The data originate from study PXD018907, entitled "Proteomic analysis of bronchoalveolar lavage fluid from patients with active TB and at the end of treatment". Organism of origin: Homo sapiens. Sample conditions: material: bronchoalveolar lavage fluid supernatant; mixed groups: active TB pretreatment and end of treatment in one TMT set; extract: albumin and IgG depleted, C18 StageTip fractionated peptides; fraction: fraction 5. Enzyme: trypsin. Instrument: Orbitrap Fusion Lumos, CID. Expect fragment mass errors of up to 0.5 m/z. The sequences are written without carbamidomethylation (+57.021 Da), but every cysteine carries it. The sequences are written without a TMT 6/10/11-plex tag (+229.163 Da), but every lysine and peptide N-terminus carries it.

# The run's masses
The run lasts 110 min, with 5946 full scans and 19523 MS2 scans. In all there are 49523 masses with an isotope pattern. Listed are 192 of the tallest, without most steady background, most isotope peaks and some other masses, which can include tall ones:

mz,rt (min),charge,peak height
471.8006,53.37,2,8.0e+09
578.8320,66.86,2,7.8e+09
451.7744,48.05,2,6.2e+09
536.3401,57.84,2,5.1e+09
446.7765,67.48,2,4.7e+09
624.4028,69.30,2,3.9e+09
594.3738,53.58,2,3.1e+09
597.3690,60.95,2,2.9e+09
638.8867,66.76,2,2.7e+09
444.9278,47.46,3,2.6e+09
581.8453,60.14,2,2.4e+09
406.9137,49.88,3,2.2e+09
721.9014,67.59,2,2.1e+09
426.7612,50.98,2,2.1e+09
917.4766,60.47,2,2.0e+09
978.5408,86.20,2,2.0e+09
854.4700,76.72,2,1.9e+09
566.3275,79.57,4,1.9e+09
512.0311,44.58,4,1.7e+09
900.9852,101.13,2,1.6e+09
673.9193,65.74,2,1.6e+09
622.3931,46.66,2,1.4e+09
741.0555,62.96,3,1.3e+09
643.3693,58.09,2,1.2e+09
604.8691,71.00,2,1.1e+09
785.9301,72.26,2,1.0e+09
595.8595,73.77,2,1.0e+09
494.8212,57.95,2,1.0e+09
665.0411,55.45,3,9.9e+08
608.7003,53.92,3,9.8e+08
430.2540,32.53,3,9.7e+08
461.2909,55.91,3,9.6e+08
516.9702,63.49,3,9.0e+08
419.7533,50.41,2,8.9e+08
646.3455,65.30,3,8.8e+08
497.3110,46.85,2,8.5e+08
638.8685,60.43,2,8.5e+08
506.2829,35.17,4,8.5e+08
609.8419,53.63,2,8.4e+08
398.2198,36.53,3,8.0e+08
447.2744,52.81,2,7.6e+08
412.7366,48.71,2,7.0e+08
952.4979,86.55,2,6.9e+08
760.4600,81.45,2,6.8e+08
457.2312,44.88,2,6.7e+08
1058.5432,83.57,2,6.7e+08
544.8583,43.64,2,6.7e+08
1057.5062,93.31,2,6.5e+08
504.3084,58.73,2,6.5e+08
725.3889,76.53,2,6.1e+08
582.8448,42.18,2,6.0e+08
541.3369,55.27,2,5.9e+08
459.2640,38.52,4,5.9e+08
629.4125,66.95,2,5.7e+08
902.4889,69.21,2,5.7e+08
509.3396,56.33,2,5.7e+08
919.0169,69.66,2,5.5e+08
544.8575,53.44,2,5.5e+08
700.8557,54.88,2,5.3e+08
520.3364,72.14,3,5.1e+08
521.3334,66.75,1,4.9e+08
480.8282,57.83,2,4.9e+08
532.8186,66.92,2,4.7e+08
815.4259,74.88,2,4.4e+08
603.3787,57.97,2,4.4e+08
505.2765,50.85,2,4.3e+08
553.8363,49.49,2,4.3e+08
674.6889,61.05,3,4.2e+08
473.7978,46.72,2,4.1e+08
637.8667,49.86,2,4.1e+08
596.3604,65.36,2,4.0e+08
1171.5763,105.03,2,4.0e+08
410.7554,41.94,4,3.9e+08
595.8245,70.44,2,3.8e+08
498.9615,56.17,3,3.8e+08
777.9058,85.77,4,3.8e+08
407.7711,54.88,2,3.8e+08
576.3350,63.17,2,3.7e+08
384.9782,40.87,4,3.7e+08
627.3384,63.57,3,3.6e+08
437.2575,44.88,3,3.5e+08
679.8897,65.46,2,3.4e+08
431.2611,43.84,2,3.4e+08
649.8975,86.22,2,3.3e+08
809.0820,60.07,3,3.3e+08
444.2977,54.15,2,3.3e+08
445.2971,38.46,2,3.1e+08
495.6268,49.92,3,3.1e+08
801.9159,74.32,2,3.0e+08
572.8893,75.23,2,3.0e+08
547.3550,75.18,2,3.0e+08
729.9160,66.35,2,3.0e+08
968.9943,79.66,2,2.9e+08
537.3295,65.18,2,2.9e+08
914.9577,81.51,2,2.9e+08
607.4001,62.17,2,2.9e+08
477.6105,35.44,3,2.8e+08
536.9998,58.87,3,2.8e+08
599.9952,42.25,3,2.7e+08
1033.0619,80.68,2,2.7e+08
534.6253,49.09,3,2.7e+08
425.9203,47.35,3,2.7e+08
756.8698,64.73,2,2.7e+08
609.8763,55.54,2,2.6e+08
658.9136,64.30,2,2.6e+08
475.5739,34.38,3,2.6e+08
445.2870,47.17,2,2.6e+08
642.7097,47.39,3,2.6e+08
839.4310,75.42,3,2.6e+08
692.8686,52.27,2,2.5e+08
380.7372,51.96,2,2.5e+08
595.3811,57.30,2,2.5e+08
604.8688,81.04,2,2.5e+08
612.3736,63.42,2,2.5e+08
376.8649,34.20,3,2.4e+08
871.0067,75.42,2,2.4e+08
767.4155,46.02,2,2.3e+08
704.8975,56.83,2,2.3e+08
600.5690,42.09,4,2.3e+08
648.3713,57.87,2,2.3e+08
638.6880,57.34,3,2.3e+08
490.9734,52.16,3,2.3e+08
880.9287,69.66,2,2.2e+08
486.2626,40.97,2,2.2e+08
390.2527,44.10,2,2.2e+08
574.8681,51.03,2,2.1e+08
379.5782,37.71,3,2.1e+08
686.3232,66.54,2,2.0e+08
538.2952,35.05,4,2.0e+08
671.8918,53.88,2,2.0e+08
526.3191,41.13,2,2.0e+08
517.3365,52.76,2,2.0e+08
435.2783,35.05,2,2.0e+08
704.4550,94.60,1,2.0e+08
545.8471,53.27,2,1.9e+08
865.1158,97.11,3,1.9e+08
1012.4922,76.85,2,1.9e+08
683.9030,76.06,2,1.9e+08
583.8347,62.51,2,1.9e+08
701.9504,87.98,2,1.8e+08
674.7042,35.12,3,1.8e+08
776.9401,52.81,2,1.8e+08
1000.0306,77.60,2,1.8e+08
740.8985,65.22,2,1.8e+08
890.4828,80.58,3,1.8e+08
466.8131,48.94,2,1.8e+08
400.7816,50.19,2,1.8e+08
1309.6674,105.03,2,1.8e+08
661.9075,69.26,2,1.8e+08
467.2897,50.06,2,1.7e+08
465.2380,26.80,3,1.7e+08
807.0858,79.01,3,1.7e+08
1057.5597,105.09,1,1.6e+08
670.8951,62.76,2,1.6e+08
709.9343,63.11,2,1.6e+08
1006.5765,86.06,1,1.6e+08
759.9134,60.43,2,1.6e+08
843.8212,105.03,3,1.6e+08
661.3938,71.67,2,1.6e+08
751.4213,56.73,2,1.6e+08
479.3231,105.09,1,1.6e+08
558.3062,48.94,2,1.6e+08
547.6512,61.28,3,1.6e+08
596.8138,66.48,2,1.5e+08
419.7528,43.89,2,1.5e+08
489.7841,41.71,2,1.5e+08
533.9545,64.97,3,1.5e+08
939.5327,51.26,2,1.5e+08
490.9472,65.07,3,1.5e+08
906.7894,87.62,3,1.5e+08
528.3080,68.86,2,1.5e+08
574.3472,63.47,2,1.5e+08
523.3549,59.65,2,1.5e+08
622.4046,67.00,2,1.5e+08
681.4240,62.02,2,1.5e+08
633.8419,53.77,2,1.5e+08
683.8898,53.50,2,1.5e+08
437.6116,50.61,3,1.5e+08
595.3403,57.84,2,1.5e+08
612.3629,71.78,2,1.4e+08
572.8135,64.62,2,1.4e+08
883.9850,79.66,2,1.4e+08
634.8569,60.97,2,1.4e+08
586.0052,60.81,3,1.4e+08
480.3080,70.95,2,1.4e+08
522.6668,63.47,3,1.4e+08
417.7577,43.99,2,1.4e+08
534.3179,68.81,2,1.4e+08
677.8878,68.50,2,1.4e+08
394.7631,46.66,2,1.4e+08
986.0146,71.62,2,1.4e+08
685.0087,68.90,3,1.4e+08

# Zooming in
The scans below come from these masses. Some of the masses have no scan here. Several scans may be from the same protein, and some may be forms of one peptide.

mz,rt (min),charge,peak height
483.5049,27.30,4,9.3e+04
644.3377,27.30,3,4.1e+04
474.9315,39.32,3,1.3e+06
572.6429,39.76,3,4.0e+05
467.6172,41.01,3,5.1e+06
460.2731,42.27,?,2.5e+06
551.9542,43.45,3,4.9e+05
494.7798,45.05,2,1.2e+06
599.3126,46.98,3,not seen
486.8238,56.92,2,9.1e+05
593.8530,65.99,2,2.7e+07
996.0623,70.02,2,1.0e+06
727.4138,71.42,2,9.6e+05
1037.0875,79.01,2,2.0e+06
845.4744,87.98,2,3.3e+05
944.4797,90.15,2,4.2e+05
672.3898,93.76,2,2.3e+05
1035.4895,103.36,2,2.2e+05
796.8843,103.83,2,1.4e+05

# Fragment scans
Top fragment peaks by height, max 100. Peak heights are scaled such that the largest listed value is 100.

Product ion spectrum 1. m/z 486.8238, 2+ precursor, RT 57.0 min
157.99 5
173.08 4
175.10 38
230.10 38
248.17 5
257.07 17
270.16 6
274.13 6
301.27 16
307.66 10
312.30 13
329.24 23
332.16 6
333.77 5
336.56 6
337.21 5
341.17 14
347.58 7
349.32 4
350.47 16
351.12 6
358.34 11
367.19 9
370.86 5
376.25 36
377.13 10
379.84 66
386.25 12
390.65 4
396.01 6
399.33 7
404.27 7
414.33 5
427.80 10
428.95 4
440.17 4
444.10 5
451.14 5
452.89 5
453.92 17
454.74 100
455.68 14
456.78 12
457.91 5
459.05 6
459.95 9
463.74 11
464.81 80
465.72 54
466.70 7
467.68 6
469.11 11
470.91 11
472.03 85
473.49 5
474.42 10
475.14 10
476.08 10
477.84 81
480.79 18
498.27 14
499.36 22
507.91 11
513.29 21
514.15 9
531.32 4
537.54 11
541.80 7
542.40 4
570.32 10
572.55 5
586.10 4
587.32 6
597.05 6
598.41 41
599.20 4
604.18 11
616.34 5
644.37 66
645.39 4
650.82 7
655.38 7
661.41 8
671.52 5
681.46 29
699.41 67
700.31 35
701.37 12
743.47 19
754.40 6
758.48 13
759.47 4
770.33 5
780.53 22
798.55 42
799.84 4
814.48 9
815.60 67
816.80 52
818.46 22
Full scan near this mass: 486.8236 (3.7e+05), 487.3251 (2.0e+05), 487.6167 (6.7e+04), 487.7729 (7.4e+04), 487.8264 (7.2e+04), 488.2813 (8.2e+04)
Annotated peaks: y1 175.10, y2 274.13, y4 474.42, y5 587.32, y6 644.37, b1 329.24, b2 386.25, b3 499.36, b4 598.41, b5 699.41, b6 798.55, b5-18 681.46, b6-18 780.53, a1 301.27, a2 358.34, prec-18(2+) 477.84, y6 iso1 645.39, b5 iso1 700.31
Interpretation: VGLVTVR
Est. probability: 0.99
From: IgGFc-binding protein (FCGBP, Q9Y6R7)

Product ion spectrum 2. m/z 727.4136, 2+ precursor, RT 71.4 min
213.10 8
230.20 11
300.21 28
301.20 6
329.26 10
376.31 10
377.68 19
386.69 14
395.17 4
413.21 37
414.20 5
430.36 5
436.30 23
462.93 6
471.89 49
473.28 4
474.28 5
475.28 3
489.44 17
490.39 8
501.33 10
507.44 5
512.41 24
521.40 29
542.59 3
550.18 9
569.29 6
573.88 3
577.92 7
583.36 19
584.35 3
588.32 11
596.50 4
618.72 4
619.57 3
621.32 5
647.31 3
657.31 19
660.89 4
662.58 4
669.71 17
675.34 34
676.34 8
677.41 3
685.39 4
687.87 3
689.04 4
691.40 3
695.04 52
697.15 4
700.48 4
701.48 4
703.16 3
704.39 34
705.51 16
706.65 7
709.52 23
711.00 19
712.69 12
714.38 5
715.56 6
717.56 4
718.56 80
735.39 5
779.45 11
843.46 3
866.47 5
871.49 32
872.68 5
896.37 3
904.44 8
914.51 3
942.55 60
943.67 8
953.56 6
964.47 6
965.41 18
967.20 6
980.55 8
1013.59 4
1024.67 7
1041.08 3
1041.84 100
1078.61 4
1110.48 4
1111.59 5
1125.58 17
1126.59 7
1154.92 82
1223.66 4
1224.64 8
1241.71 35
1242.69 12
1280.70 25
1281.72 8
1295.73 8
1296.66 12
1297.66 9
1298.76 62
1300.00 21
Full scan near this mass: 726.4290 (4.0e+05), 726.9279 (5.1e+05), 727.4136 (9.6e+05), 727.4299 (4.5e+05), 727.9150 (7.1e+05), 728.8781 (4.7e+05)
Annotated peaks: y2 213.10, y3 300.21, y4 413.21, y5 512.41, y6 583.36, y8 779.45, y9 866.47, y10 953.56, y12 1125.58, b1 329.26, b2 430.36, b3 501.33, b4 588.32, b5 675.34, b7 871.49, b8 942.55, b11 1241.71, b12 1298.76, y4-18 395.17, b5-18 657.31, b11-18 1223.66, b12-18 1280.70, a3 473.28, a5 647.31, a8 914.51, a9 1013.59, prec-18(2+) 718.56, y4 iso1 414.20, y6 iso1 584.35, b5 iso1 676.34, b7 iso1 872.68, b8 iso1 943.67, y12 iso1 1126.59, b11 iso1 1242.69, b12-18 iso1 1281.72
Interpretation: VTASSPVAVLSGH
Est. probability: 0.99
From: IgGFc-binding protein (FCGBP, Q9Y6R7)

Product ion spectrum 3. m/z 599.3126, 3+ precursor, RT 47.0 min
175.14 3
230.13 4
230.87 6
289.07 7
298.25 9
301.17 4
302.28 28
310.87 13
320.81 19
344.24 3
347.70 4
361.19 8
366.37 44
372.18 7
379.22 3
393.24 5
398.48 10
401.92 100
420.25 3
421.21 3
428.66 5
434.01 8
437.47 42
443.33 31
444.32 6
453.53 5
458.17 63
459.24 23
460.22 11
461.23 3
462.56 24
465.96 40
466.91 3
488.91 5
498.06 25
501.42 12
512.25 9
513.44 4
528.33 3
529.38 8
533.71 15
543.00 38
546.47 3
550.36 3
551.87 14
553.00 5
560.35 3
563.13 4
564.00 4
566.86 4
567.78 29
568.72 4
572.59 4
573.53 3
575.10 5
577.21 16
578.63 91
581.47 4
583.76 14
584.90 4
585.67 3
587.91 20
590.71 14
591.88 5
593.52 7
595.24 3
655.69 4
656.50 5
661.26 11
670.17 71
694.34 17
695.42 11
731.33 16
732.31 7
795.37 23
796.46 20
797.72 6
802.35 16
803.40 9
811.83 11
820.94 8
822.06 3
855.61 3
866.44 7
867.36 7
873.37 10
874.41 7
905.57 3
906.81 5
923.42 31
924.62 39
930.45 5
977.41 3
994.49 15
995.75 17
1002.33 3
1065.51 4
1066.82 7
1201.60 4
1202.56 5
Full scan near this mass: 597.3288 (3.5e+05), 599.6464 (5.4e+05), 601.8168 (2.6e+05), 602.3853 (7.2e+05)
Annotated peaks: y1 175.14, y2 361.19, y3 458.17, y4 595.24, y4(2+) 298.25, y5 694.34, y6 795.37, y7 866.44, y8 923.42, y8(2+) 462.56, y9 994.49, y9(2+) 498.06, y10 1065.51, y10(2+) 533.71, b1 301.17, b2 372.18, b3 443.33, b4(2+) 302.28, b5 731.33, b5(2+) 366.37, b6 802.35, b7 873.37, b7(2+) 437.47, b8 930.45, b8(2+) 465.96, b9(2+) 501.42, b10(2+) 551.87, b11 1201.60, b12(2+) 670.17, b14(2+) 811.83, y4-18 577.21, b10-18(2+) 543.00, a2 344.24, y11(3+) or y6(2+) 398.48, b12-17(2+) or b12-18(2+) 661.26, b3 iso1 444.32, y3 iso1 459.24, b5 iso1 732.31, b6 iso1 803.40, b7 iso1 874.41
Interpretation: AAACQAAGATVHPWR
Est. probability: 0.99
From: IgGFc-binding protein (FCGBP, Q9Y6R7)

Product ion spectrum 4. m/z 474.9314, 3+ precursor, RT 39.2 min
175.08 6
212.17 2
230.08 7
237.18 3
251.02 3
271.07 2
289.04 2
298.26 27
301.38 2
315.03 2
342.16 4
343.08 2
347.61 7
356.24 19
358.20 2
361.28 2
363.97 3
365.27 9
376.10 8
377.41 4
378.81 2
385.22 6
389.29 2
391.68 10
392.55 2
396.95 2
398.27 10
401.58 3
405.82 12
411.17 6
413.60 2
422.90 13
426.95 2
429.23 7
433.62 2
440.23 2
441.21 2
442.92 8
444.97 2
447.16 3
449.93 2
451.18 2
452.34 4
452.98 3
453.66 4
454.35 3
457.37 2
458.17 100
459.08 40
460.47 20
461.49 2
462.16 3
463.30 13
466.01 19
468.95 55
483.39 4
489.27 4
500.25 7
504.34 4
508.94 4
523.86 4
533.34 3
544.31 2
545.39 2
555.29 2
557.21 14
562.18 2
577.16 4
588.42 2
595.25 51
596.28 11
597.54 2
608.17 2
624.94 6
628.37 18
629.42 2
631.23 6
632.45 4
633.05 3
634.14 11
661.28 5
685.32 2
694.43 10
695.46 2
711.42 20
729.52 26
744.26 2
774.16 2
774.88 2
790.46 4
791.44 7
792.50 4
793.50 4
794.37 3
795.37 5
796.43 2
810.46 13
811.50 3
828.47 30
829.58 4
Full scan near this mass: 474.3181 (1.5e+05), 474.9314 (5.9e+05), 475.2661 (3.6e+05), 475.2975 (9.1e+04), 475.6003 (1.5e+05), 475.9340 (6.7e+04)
Against scan 3, the neutral mass is about 373.14 Da lighter. Recurring here: that scan's y1, y2, y3, y4, y4(2+), y5 and y6. Shifted by that mass, divided by the ion's charge: that scan's b5 to 358.20 (b1 here), b6 to 429.23 (b2 here), b7 to 500.25 (b3 here), b8 to 557.21 (b4 here), b10(2+) to 365.27 (b6(2+) here).
Annotated peaks: y1 175.08, y2 361.28, y3 458.17, y4 595.25, y4(2+) 298.26, y5 694.43, y6 795.37, y6(2+) 398.27, b1 358.20, b2 429.23, b3 500.25, b4 557.21, b5 628.37, b6 729.52, b6(2+) 365.27, b7 828.47, b6-18 711.42, b7-18 810.46, b7-18(2+) 405.82, b6-18(2+) or y10(3+) 356.24, prec-18(3+) 468.95, y3 iso1 459.08, y4 iso1 596.28, b5 iso1 629.42, y5 iso1 695.46, y6 iso1 796.43, b7-18 iso1 811.50, b7 iso1 829.58
Interpretation: QAAGATVHPWR
Est. probability: 0.99
From: IgGFc-binding protein (FCGBP, Q9Y6R7)

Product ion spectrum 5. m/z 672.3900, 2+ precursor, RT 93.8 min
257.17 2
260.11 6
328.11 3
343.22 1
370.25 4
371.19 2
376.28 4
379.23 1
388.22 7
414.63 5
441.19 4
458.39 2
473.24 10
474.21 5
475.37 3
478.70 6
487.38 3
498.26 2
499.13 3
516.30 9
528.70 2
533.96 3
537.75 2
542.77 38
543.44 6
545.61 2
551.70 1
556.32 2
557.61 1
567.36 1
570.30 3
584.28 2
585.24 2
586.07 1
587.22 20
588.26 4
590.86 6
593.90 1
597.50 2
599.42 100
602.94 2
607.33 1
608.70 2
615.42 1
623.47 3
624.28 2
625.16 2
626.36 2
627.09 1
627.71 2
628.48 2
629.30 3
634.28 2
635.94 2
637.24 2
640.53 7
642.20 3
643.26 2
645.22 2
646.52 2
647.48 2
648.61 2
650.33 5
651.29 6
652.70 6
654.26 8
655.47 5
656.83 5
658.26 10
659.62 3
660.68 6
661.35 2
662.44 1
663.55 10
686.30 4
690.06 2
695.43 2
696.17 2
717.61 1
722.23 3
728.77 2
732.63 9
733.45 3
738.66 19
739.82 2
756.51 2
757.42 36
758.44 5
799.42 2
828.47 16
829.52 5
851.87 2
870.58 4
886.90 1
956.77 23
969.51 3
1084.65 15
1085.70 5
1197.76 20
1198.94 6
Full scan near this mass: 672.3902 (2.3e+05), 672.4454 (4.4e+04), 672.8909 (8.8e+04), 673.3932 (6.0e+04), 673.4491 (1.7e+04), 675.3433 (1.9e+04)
Annotated peaks: y2 260.11, y3 388.22, y4 516.30, y5 587.22, y6 686.30, y7 799.42, b4 658.26, b5 757.42, b6 828.47, b8 1084.65, b9 1197.76, y3-18 370.25, y5-17 570.30, prec-18(2+) 663.55, y5 iso1 588.26, b5 iso1 758.44, b6 iso1 829.52, b8 iso1 1085.70, b9 iso1 1198.94
Interpretation: LDSLVAQQLQ
Est. probability: 0.99
From: IgGFc-binding protein (FCGBP, Q9Y6R7)

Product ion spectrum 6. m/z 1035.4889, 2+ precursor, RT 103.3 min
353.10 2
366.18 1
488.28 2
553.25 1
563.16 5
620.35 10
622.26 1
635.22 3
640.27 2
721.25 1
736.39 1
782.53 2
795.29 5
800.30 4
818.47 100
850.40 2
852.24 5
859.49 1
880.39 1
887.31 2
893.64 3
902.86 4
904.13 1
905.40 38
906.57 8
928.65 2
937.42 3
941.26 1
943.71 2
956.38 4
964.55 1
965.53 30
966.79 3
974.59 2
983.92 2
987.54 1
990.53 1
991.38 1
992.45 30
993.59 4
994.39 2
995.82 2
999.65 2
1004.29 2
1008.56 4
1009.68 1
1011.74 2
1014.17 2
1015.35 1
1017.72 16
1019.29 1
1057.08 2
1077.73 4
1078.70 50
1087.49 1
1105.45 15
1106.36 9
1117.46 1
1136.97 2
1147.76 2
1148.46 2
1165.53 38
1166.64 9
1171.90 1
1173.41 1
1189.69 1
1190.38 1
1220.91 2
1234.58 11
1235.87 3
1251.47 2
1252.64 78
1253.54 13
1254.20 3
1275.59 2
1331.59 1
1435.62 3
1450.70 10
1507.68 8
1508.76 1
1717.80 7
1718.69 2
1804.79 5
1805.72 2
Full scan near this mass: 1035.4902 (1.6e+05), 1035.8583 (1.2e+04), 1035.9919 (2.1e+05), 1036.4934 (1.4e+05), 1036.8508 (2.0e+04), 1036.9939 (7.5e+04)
Annotated peaks: y5 563.16, y6 620.35, y8 818.47, y9 905.40, y10 992.45, y11 1105.45, y13 1275.59, y14 1435.62, b3 635.22, b4 795.29, b5 852.24, b6 965.53, b7 1078.70, b8 1165.53, b9 1252.64, b11 1450.70, b12 1507.68, b14 1717.80, b15 1804.79, y8-18 800.30, b9-18 1234.58, a6 937.42, y9 iso1 906.57, y10 iso1 993.59, y11 iso1 1106.36, b8 iso1 1166.64, b9 iso1 1253.54, b12 iso1 1508.76, b14 iso1 1718.69, b15 iso1 1805.72
Interpretation: EEFCGLLSSPTGPLSSC
Est. probability: 0.99
From: IgGFc-binding protein (FCGBP, Q9Y6R7)

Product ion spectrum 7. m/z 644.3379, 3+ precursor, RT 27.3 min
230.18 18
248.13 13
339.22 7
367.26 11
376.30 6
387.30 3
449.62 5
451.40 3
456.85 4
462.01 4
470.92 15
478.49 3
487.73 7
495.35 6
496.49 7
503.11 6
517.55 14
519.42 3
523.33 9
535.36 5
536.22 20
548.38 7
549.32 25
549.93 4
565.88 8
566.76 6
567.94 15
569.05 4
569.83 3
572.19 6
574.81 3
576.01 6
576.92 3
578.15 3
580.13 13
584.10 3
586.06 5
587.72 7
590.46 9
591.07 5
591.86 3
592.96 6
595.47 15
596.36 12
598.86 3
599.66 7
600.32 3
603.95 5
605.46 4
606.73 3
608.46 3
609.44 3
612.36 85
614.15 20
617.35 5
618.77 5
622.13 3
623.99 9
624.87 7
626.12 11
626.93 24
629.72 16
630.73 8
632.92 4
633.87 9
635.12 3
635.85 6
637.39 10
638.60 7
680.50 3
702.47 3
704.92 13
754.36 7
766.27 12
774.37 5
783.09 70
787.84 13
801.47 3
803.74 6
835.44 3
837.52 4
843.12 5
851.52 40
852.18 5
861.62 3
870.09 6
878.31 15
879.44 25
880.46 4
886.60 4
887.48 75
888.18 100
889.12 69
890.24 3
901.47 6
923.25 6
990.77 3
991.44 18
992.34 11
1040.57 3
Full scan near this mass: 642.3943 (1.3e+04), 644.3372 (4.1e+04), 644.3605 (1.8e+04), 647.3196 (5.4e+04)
Annotated peaks: y1 376.30, y2 536.22, y3 637.39, y4 766.27, y6 991.44, y9(2+) 704.92, y11(2+) 783.09, b1 367.26, b3 523.33, b6(2+) 470.92, a1 339.22, y6 iso1 992.34
Interpretation: HGVTCRPQETCK
Est. probability: 0.99
From: IgGFc-binding protein (FCGBP, Q9Y6R7)

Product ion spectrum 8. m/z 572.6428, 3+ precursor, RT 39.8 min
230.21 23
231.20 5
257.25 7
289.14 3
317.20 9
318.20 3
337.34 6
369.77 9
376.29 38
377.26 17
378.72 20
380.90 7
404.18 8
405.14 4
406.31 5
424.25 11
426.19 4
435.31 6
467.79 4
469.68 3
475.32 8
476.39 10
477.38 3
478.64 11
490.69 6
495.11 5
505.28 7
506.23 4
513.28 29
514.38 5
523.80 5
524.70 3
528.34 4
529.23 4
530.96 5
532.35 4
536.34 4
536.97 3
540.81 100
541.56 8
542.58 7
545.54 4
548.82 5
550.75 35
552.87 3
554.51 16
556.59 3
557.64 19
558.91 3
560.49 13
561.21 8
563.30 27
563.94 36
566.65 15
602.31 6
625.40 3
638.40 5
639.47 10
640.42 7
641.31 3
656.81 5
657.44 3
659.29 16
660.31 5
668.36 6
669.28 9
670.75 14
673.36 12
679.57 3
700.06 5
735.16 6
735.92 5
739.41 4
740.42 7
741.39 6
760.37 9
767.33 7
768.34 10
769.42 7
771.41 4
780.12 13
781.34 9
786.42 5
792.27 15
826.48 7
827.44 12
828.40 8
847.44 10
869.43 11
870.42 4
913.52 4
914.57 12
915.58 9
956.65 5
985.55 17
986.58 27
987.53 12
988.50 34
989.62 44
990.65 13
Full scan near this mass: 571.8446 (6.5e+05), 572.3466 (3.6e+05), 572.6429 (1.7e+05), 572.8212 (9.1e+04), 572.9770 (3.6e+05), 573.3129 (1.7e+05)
Annotated peaks: y1 376.29, y2 513.28, y3 673.36, y4 760.37, y5 847.44, y5(2+) 424.25, y8(2+) 557.64, b1 317.20, b2 404.18, b5 659.29, b6(2+) 378.72, b7 869.43, b8(2+) 478.64, b11(2+) 670.75, b6-18(2+) 369.77, a1 289.14, prec-18(3+) 566.65, y2 iso1 514.38, b5 iso1 660.31, b7 iso1 870.42
Interpretation: SSPTGPLSSCHK
Est. probability: 0.99
From: IgGFc-binding protein (FCGBP, Q9Y6R7)

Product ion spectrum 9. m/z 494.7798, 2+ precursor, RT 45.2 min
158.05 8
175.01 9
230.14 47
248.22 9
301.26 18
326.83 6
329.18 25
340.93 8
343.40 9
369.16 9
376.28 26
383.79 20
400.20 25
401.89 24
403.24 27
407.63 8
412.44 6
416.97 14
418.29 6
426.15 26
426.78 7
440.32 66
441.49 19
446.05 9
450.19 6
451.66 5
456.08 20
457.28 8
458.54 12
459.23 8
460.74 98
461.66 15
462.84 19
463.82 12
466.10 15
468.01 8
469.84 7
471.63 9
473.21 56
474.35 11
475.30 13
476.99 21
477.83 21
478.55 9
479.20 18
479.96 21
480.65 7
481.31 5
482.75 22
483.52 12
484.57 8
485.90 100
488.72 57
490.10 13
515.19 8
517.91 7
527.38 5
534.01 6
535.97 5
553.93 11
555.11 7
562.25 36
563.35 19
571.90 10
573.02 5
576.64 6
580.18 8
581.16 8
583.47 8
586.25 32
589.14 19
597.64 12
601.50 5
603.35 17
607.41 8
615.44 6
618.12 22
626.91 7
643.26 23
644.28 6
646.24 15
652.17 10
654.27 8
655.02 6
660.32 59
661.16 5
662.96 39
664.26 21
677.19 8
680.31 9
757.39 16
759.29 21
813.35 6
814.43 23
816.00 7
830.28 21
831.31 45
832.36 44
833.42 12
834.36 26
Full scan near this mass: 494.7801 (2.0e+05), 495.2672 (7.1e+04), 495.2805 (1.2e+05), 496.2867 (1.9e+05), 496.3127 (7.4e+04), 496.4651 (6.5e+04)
Annotated peaks: y1 175.01, y4 403.24, y5 589.14, y6 660.32, b1 329.18, b2 400.20, b3 586.25, b5 757.39, b6 814.43, y1-17 158.05, a1 301.26, b4 or y6-17 643.26, prec-18(2+) 485.90, y6 iso1 661.16
Interpretation: VAWGNGR
Est. probability: 0.98
From: IgGFc-binding protein (FCGBP, Q9Y6R7)

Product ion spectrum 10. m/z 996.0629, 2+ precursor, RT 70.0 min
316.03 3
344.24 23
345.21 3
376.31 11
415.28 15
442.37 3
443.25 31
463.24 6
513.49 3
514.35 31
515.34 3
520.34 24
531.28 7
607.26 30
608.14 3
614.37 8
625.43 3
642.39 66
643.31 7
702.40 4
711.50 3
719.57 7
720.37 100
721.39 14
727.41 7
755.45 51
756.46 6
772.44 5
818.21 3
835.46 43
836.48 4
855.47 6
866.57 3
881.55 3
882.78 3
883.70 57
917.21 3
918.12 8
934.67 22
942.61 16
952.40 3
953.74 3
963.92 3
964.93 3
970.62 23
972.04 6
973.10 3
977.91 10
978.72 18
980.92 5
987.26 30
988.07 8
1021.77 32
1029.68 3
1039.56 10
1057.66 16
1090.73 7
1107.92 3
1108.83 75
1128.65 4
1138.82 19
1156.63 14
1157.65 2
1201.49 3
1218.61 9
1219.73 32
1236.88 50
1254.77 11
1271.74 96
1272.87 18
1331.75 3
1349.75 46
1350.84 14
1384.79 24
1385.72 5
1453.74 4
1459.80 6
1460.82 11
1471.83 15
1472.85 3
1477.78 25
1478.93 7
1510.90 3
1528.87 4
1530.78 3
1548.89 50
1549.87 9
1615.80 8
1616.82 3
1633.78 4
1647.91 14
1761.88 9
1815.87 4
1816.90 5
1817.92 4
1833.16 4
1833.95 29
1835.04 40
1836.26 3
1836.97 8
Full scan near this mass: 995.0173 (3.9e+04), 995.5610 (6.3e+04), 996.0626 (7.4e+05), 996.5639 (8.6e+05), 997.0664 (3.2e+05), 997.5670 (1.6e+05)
Annotated peaks: y1 376.31, y2 463.24, y3 520.34, y4 607.26, y5 720.37, y6 835.46, y7 934.67, y8 1021.77, y9 1108.83, y10 1236.88, y11 1349.75, y12 1477.78, y13 1548.89, y14 1647.91, b1 344.24, b2 443.25, b3 514.35, b4 642.39, b5 755.45, b6 883.70, b7 970.62, b8 1057.66, b9 1156.63, b10 1271.74, b11 1384.79, b12 1471.83, b13 1528.87, b14 1615.80, y5-18 702.40, y9-18 1090.73, y10-18 1218.61, y11-18 1331.75, y12-18 1459.80, y12-17 1460.82, y13-18 1530.78, b4-17 625.43, b6-17 866.57, b8-18 1039.56, b10-17 1254.77, b12-18 1453.74, b13-18 1510.90, a2 415.28, a4 614.37, a5 727.41, a6 855.47, a7 942.61, a8 1029.68, a9 1128.65, prec-18(2+) 987.26, b3 iso1 515.34, y4 iso1 608.14, b4 iso1 643.31, y5 iso1 721.39, b5 iso1 756.46, y6 iso1 836.48, b9 iso1 1157.65, b10 iso1 1272.87, y11 iso1 1350.84, b11 iso1 1385.72, b12 iso1 1472.85, y12 iso1 1478.93, y13 iso1 1549.87, b14 iso1 1616.82
Interpretation: NVAQLQSSVDLSGSK
Est. probability: 0.99
From: IgGFc-binding protein (FCGBP, Q9Y6R7)

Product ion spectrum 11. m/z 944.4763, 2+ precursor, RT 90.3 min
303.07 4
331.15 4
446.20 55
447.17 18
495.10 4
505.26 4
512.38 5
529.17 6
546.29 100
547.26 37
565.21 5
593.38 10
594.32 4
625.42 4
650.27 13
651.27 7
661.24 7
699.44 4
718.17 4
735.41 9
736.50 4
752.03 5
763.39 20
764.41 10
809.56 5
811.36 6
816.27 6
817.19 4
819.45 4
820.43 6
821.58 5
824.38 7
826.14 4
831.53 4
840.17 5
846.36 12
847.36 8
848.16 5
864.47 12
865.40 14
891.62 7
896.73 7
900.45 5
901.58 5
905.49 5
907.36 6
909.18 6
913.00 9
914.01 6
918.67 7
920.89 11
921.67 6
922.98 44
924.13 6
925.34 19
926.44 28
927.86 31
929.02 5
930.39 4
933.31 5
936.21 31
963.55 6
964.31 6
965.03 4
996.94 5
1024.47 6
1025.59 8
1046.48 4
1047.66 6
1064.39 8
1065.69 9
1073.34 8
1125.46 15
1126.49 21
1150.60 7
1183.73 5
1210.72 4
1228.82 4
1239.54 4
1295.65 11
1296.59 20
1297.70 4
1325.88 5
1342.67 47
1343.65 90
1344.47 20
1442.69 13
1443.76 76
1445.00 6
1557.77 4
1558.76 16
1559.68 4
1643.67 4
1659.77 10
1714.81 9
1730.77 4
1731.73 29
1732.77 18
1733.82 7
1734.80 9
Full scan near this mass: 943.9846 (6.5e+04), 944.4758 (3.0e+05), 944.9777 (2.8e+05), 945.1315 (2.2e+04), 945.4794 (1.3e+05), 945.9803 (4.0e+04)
Annotated peaks: y4 546.29, y5 661.24, y6 824.38, y7 925.34, y8 1024.47, y9 1125.46, y11 1295.65, y12 1442.69, y13 1557.77, b1 331.15, b2 446.20, b3 593.38, b4 650.27, b5 763.39, b6 864.47, b7 963.55, b10 1342.67, y4-17 529.17, y7-18 907.36, b6-18 846.36, b8-18 1046.48, a3 565.21, a5 735.41, b2 iso1 447.17, y4 iso1 547.26, b3 iso1 594.32, b5 iso1 764.41, b6-18 iso1 847.36
Interpretation: TDFGLTVTYDWNAR
Est. probability: 0.99
From: IgGFc-binding protein (FCGBP, Q9Y6R7)

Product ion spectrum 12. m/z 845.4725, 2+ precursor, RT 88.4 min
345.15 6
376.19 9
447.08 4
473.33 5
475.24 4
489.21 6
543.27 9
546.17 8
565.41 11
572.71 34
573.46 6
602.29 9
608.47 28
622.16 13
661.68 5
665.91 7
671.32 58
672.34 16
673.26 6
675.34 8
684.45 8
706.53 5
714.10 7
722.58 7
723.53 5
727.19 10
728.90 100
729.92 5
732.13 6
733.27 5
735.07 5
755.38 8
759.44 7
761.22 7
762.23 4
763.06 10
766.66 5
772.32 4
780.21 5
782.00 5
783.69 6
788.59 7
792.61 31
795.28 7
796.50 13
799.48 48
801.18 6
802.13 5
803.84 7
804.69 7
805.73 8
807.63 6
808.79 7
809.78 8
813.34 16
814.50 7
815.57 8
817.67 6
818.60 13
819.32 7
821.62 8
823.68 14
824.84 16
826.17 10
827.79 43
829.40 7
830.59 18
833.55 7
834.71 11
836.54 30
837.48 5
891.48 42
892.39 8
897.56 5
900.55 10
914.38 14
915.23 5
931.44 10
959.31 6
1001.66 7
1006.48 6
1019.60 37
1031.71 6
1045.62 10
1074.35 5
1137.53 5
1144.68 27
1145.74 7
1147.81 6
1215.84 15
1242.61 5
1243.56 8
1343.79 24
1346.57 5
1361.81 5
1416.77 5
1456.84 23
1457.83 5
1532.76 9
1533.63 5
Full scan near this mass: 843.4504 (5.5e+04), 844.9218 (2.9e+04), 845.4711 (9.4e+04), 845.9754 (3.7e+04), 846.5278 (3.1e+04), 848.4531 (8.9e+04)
Annotated peaks: y4 475.24, y5 546.17, y7 759.44, y9 1019.60, y12 1361.81, b3 543.27, b4 671.32, b6 931.44, b7 1045.62, b8 1144.68, b9 1215.84, b10 1343.79, b11 1456.84, y11-18 1242.61, y11-17 1243.56, prec-18(2+) 836.54, b4 iso1 672.34, b8 iso1 1145.74, b11 iso1 1457.83
Interpretation: VTLQPYNVAQLQS
Est. probability: 0.99
From: IgGFc-binding protein (FCGBP, Q9Y6R7)

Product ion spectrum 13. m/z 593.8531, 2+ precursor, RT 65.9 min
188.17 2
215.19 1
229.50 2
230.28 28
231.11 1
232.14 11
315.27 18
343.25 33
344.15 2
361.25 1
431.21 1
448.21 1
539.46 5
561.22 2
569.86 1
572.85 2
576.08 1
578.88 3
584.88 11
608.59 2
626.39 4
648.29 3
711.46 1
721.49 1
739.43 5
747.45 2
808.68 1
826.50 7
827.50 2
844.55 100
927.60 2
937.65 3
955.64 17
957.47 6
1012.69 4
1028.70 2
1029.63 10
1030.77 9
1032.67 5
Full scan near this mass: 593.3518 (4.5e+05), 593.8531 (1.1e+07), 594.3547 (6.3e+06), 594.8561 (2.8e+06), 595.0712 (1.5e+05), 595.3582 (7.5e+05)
Annotated peaks: y2 232.14, y6 648.29, y8 844.55, b1 343.25, b3 539.46, b4 626.39, b5 739.43, b7 955.64, b8 1012.69, b5-18 721.49, b7-18 937.65, a1 315.27, prec-18(2+) 584.88
Interpretation: LPVSLSEGR
Est. probability: 0.99
From: IgGFc-binding protein (FCGBP, Q9Y6R7)

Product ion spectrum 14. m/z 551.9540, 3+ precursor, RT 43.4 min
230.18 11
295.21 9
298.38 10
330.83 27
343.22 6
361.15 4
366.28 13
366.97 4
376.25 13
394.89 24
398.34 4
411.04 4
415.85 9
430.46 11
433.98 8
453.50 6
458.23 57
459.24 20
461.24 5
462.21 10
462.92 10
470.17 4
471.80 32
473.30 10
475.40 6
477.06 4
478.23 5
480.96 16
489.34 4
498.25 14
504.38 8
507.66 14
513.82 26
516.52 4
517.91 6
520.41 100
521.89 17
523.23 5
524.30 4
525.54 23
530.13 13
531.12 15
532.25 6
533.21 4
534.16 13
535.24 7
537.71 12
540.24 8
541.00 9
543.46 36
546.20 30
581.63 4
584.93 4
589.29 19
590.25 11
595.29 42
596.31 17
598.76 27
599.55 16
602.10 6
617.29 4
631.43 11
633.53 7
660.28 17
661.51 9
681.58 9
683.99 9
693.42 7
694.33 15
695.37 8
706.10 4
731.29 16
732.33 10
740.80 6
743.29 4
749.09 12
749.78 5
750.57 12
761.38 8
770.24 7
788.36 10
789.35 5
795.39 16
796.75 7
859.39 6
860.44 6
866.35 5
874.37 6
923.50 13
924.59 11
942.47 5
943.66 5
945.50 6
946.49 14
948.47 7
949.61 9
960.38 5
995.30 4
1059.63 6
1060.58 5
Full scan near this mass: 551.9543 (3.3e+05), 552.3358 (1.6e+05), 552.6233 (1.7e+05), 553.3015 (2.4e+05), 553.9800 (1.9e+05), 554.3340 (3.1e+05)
Compared with scan 3, the neutral mass is about 142.08 Da lighter. Shared peaks include scan 3's y3, y4, y5, y6, y7, y8, y8(2+) and y9(2+). Shifted by that mass, divided by the ion's charge: scan 3's b5 to 589.29 (b3 here), b6 to 660.28 (b4 here), b7 to 731.29 (b5 here), b8 to 788.36 (b6 here), b8(2+) to 394.89 (b6(2+) here).
Annotated peaks: y2 361.15, y3 458.23, y4 595.29, y5 694.33, y6 795.39, y6(2+) 398.34, y7 866.35, y8 923.50, y8(2+) 462.21, y9(2+) 498.25, b2 461.24, b3 589.29, b4 660.28, b5 731.29, b6 788.36, b6(2+) 394.89, b7 859.39, b7(2+) 430.46, b8 960.38, b8(2+) 480.96, b9 1059.63, b10(2+) 598.76, b8-18 942.47, b8-18(2+) 471.80, prec-18(3+) 546.20, y3 iso1 459.24, y4 iso1 596.31, y5 iso1 695.37, b5 iso1 732.33, b6 iso1 789.35, b9 iso1 1060.58
Interpretation: ACQAAGATVHPWR
Est. probability: 0.99
From: IgGFc-binding protein (FCGBP, Q9Y6R7)

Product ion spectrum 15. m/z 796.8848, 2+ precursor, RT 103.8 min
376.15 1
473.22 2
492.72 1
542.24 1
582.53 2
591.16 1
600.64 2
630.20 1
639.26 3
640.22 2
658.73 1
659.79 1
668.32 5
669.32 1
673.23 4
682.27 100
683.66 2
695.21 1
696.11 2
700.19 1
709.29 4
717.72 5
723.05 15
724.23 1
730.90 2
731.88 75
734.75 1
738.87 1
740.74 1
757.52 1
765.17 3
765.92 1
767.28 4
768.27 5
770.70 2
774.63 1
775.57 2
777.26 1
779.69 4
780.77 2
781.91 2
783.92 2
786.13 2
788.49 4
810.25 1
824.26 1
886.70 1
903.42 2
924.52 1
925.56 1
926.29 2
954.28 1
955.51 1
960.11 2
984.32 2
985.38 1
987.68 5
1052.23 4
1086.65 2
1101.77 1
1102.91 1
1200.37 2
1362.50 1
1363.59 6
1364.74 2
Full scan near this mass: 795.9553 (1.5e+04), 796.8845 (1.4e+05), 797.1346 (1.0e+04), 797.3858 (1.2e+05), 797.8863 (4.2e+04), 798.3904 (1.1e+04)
Annotated peaks: y5 668.32, b3 639.26, b4 767.28, y5 iso1 669.32
Interpretation: FDFQGTCNYVL
Est. probability: 0.70
From: IgGFc-binding protein (FCGBP, Q9Y6R7), if the peptide is right

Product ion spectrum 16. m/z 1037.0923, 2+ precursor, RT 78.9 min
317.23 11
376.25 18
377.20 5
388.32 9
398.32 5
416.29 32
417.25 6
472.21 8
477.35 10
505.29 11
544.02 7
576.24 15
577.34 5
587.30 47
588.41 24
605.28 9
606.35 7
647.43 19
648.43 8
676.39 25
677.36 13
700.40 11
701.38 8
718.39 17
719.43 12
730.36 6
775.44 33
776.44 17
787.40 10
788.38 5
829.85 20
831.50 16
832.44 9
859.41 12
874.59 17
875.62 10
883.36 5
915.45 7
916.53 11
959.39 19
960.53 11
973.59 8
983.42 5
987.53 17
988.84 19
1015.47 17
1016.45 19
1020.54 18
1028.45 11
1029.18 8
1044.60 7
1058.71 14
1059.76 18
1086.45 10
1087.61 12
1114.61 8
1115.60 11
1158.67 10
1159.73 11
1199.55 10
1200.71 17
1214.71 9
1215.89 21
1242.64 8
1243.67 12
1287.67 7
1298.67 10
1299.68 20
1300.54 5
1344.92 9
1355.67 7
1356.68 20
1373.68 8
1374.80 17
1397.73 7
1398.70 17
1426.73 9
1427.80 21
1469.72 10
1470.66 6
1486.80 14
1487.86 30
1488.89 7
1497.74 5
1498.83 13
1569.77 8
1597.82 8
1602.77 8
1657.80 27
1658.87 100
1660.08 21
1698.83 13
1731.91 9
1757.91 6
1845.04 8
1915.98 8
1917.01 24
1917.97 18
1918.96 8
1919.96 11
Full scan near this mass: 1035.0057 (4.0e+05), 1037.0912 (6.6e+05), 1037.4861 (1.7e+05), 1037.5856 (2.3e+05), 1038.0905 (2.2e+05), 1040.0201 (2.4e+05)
Annotated peaks: y1 376.25, y2 477.35, y3 605.28, y4 676.39, y5 775.44, y6 874.59, y7 987.53, y8 1058.71, y10 1214.71, y14 1657.80, b1 317.23, b2 416.29, b5 730.36, b6 859.41, b7 916.53, b8 1015.47, b9 1086.45, b10 1199.55, b11 1298.67, b12 1397.73, y3-18 587.30, y12-17 1486.80, b2-18 398.32, a2 388.32, a6 831.50, y1 iso1 377.20, b2 iso1 417.25, y4 iso1 677.36, y5 iso1 776.44, y6 iso1 875.62
Interpretation: SVPGCEGVALVVAQTK
Est. probability: 0.99
From: IgGFc-binding protein (FCGBP, Q9Y6R7)

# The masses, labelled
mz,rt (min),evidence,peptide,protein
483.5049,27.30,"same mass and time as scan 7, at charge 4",HGVTCRPQETCK,FCGBP
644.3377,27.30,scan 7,HGVTCRPQETCK,FCGBP
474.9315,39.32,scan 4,QAAGATVHPWR,FCGBP
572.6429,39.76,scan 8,SSPTGPLSSCHK,FCGBP
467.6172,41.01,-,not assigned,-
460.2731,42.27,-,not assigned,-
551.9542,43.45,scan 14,ACQAAGATVHPWR,FCGBP
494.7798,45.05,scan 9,VAWGNGR,FCGBP
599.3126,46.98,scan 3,AAACQAAGATVHPWR,FCGBP
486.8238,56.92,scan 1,VGLVTVR,FCGBP
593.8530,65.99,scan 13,LPVSLSEGR,FCGBP
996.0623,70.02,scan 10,NVAQLQSSVDLSGSK,FCGBP
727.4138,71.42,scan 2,VTASSPVAVLSGH,FCGBP
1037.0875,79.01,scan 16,SVPGCEGVALVVAQTK,FCGBP
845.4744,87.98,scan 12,VTLQPYNVAQLQS,FCGBP
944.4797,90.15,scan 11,TDFGLTVTYDWNAR,FCGBP
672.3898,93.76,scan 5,LDSLVAQQLQ,FCGBP
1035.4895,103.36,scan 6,EEFCGLLSSPTGPLSSC,FCGBP
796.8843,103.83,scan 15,FDFQGTCNYVL (uncertain),"FCGBP, if the peptide is right"

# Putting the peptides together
- Scans 1, 2, 3, 4, 5, 6, 7, 8, 9, 10, 11, 12, 13, 14 and 16: 15 peptides of IgGFc-binding protein (FCGBP, Q9Y6R7). These scans cover residues 193-226, 350-365, 528-534, 559-567, 973-986, 1051-1060, 1113-1127, 1298-1304, 1458-1476 and 1646-1657 of its 5405 residues. Scan 15 may belong here too.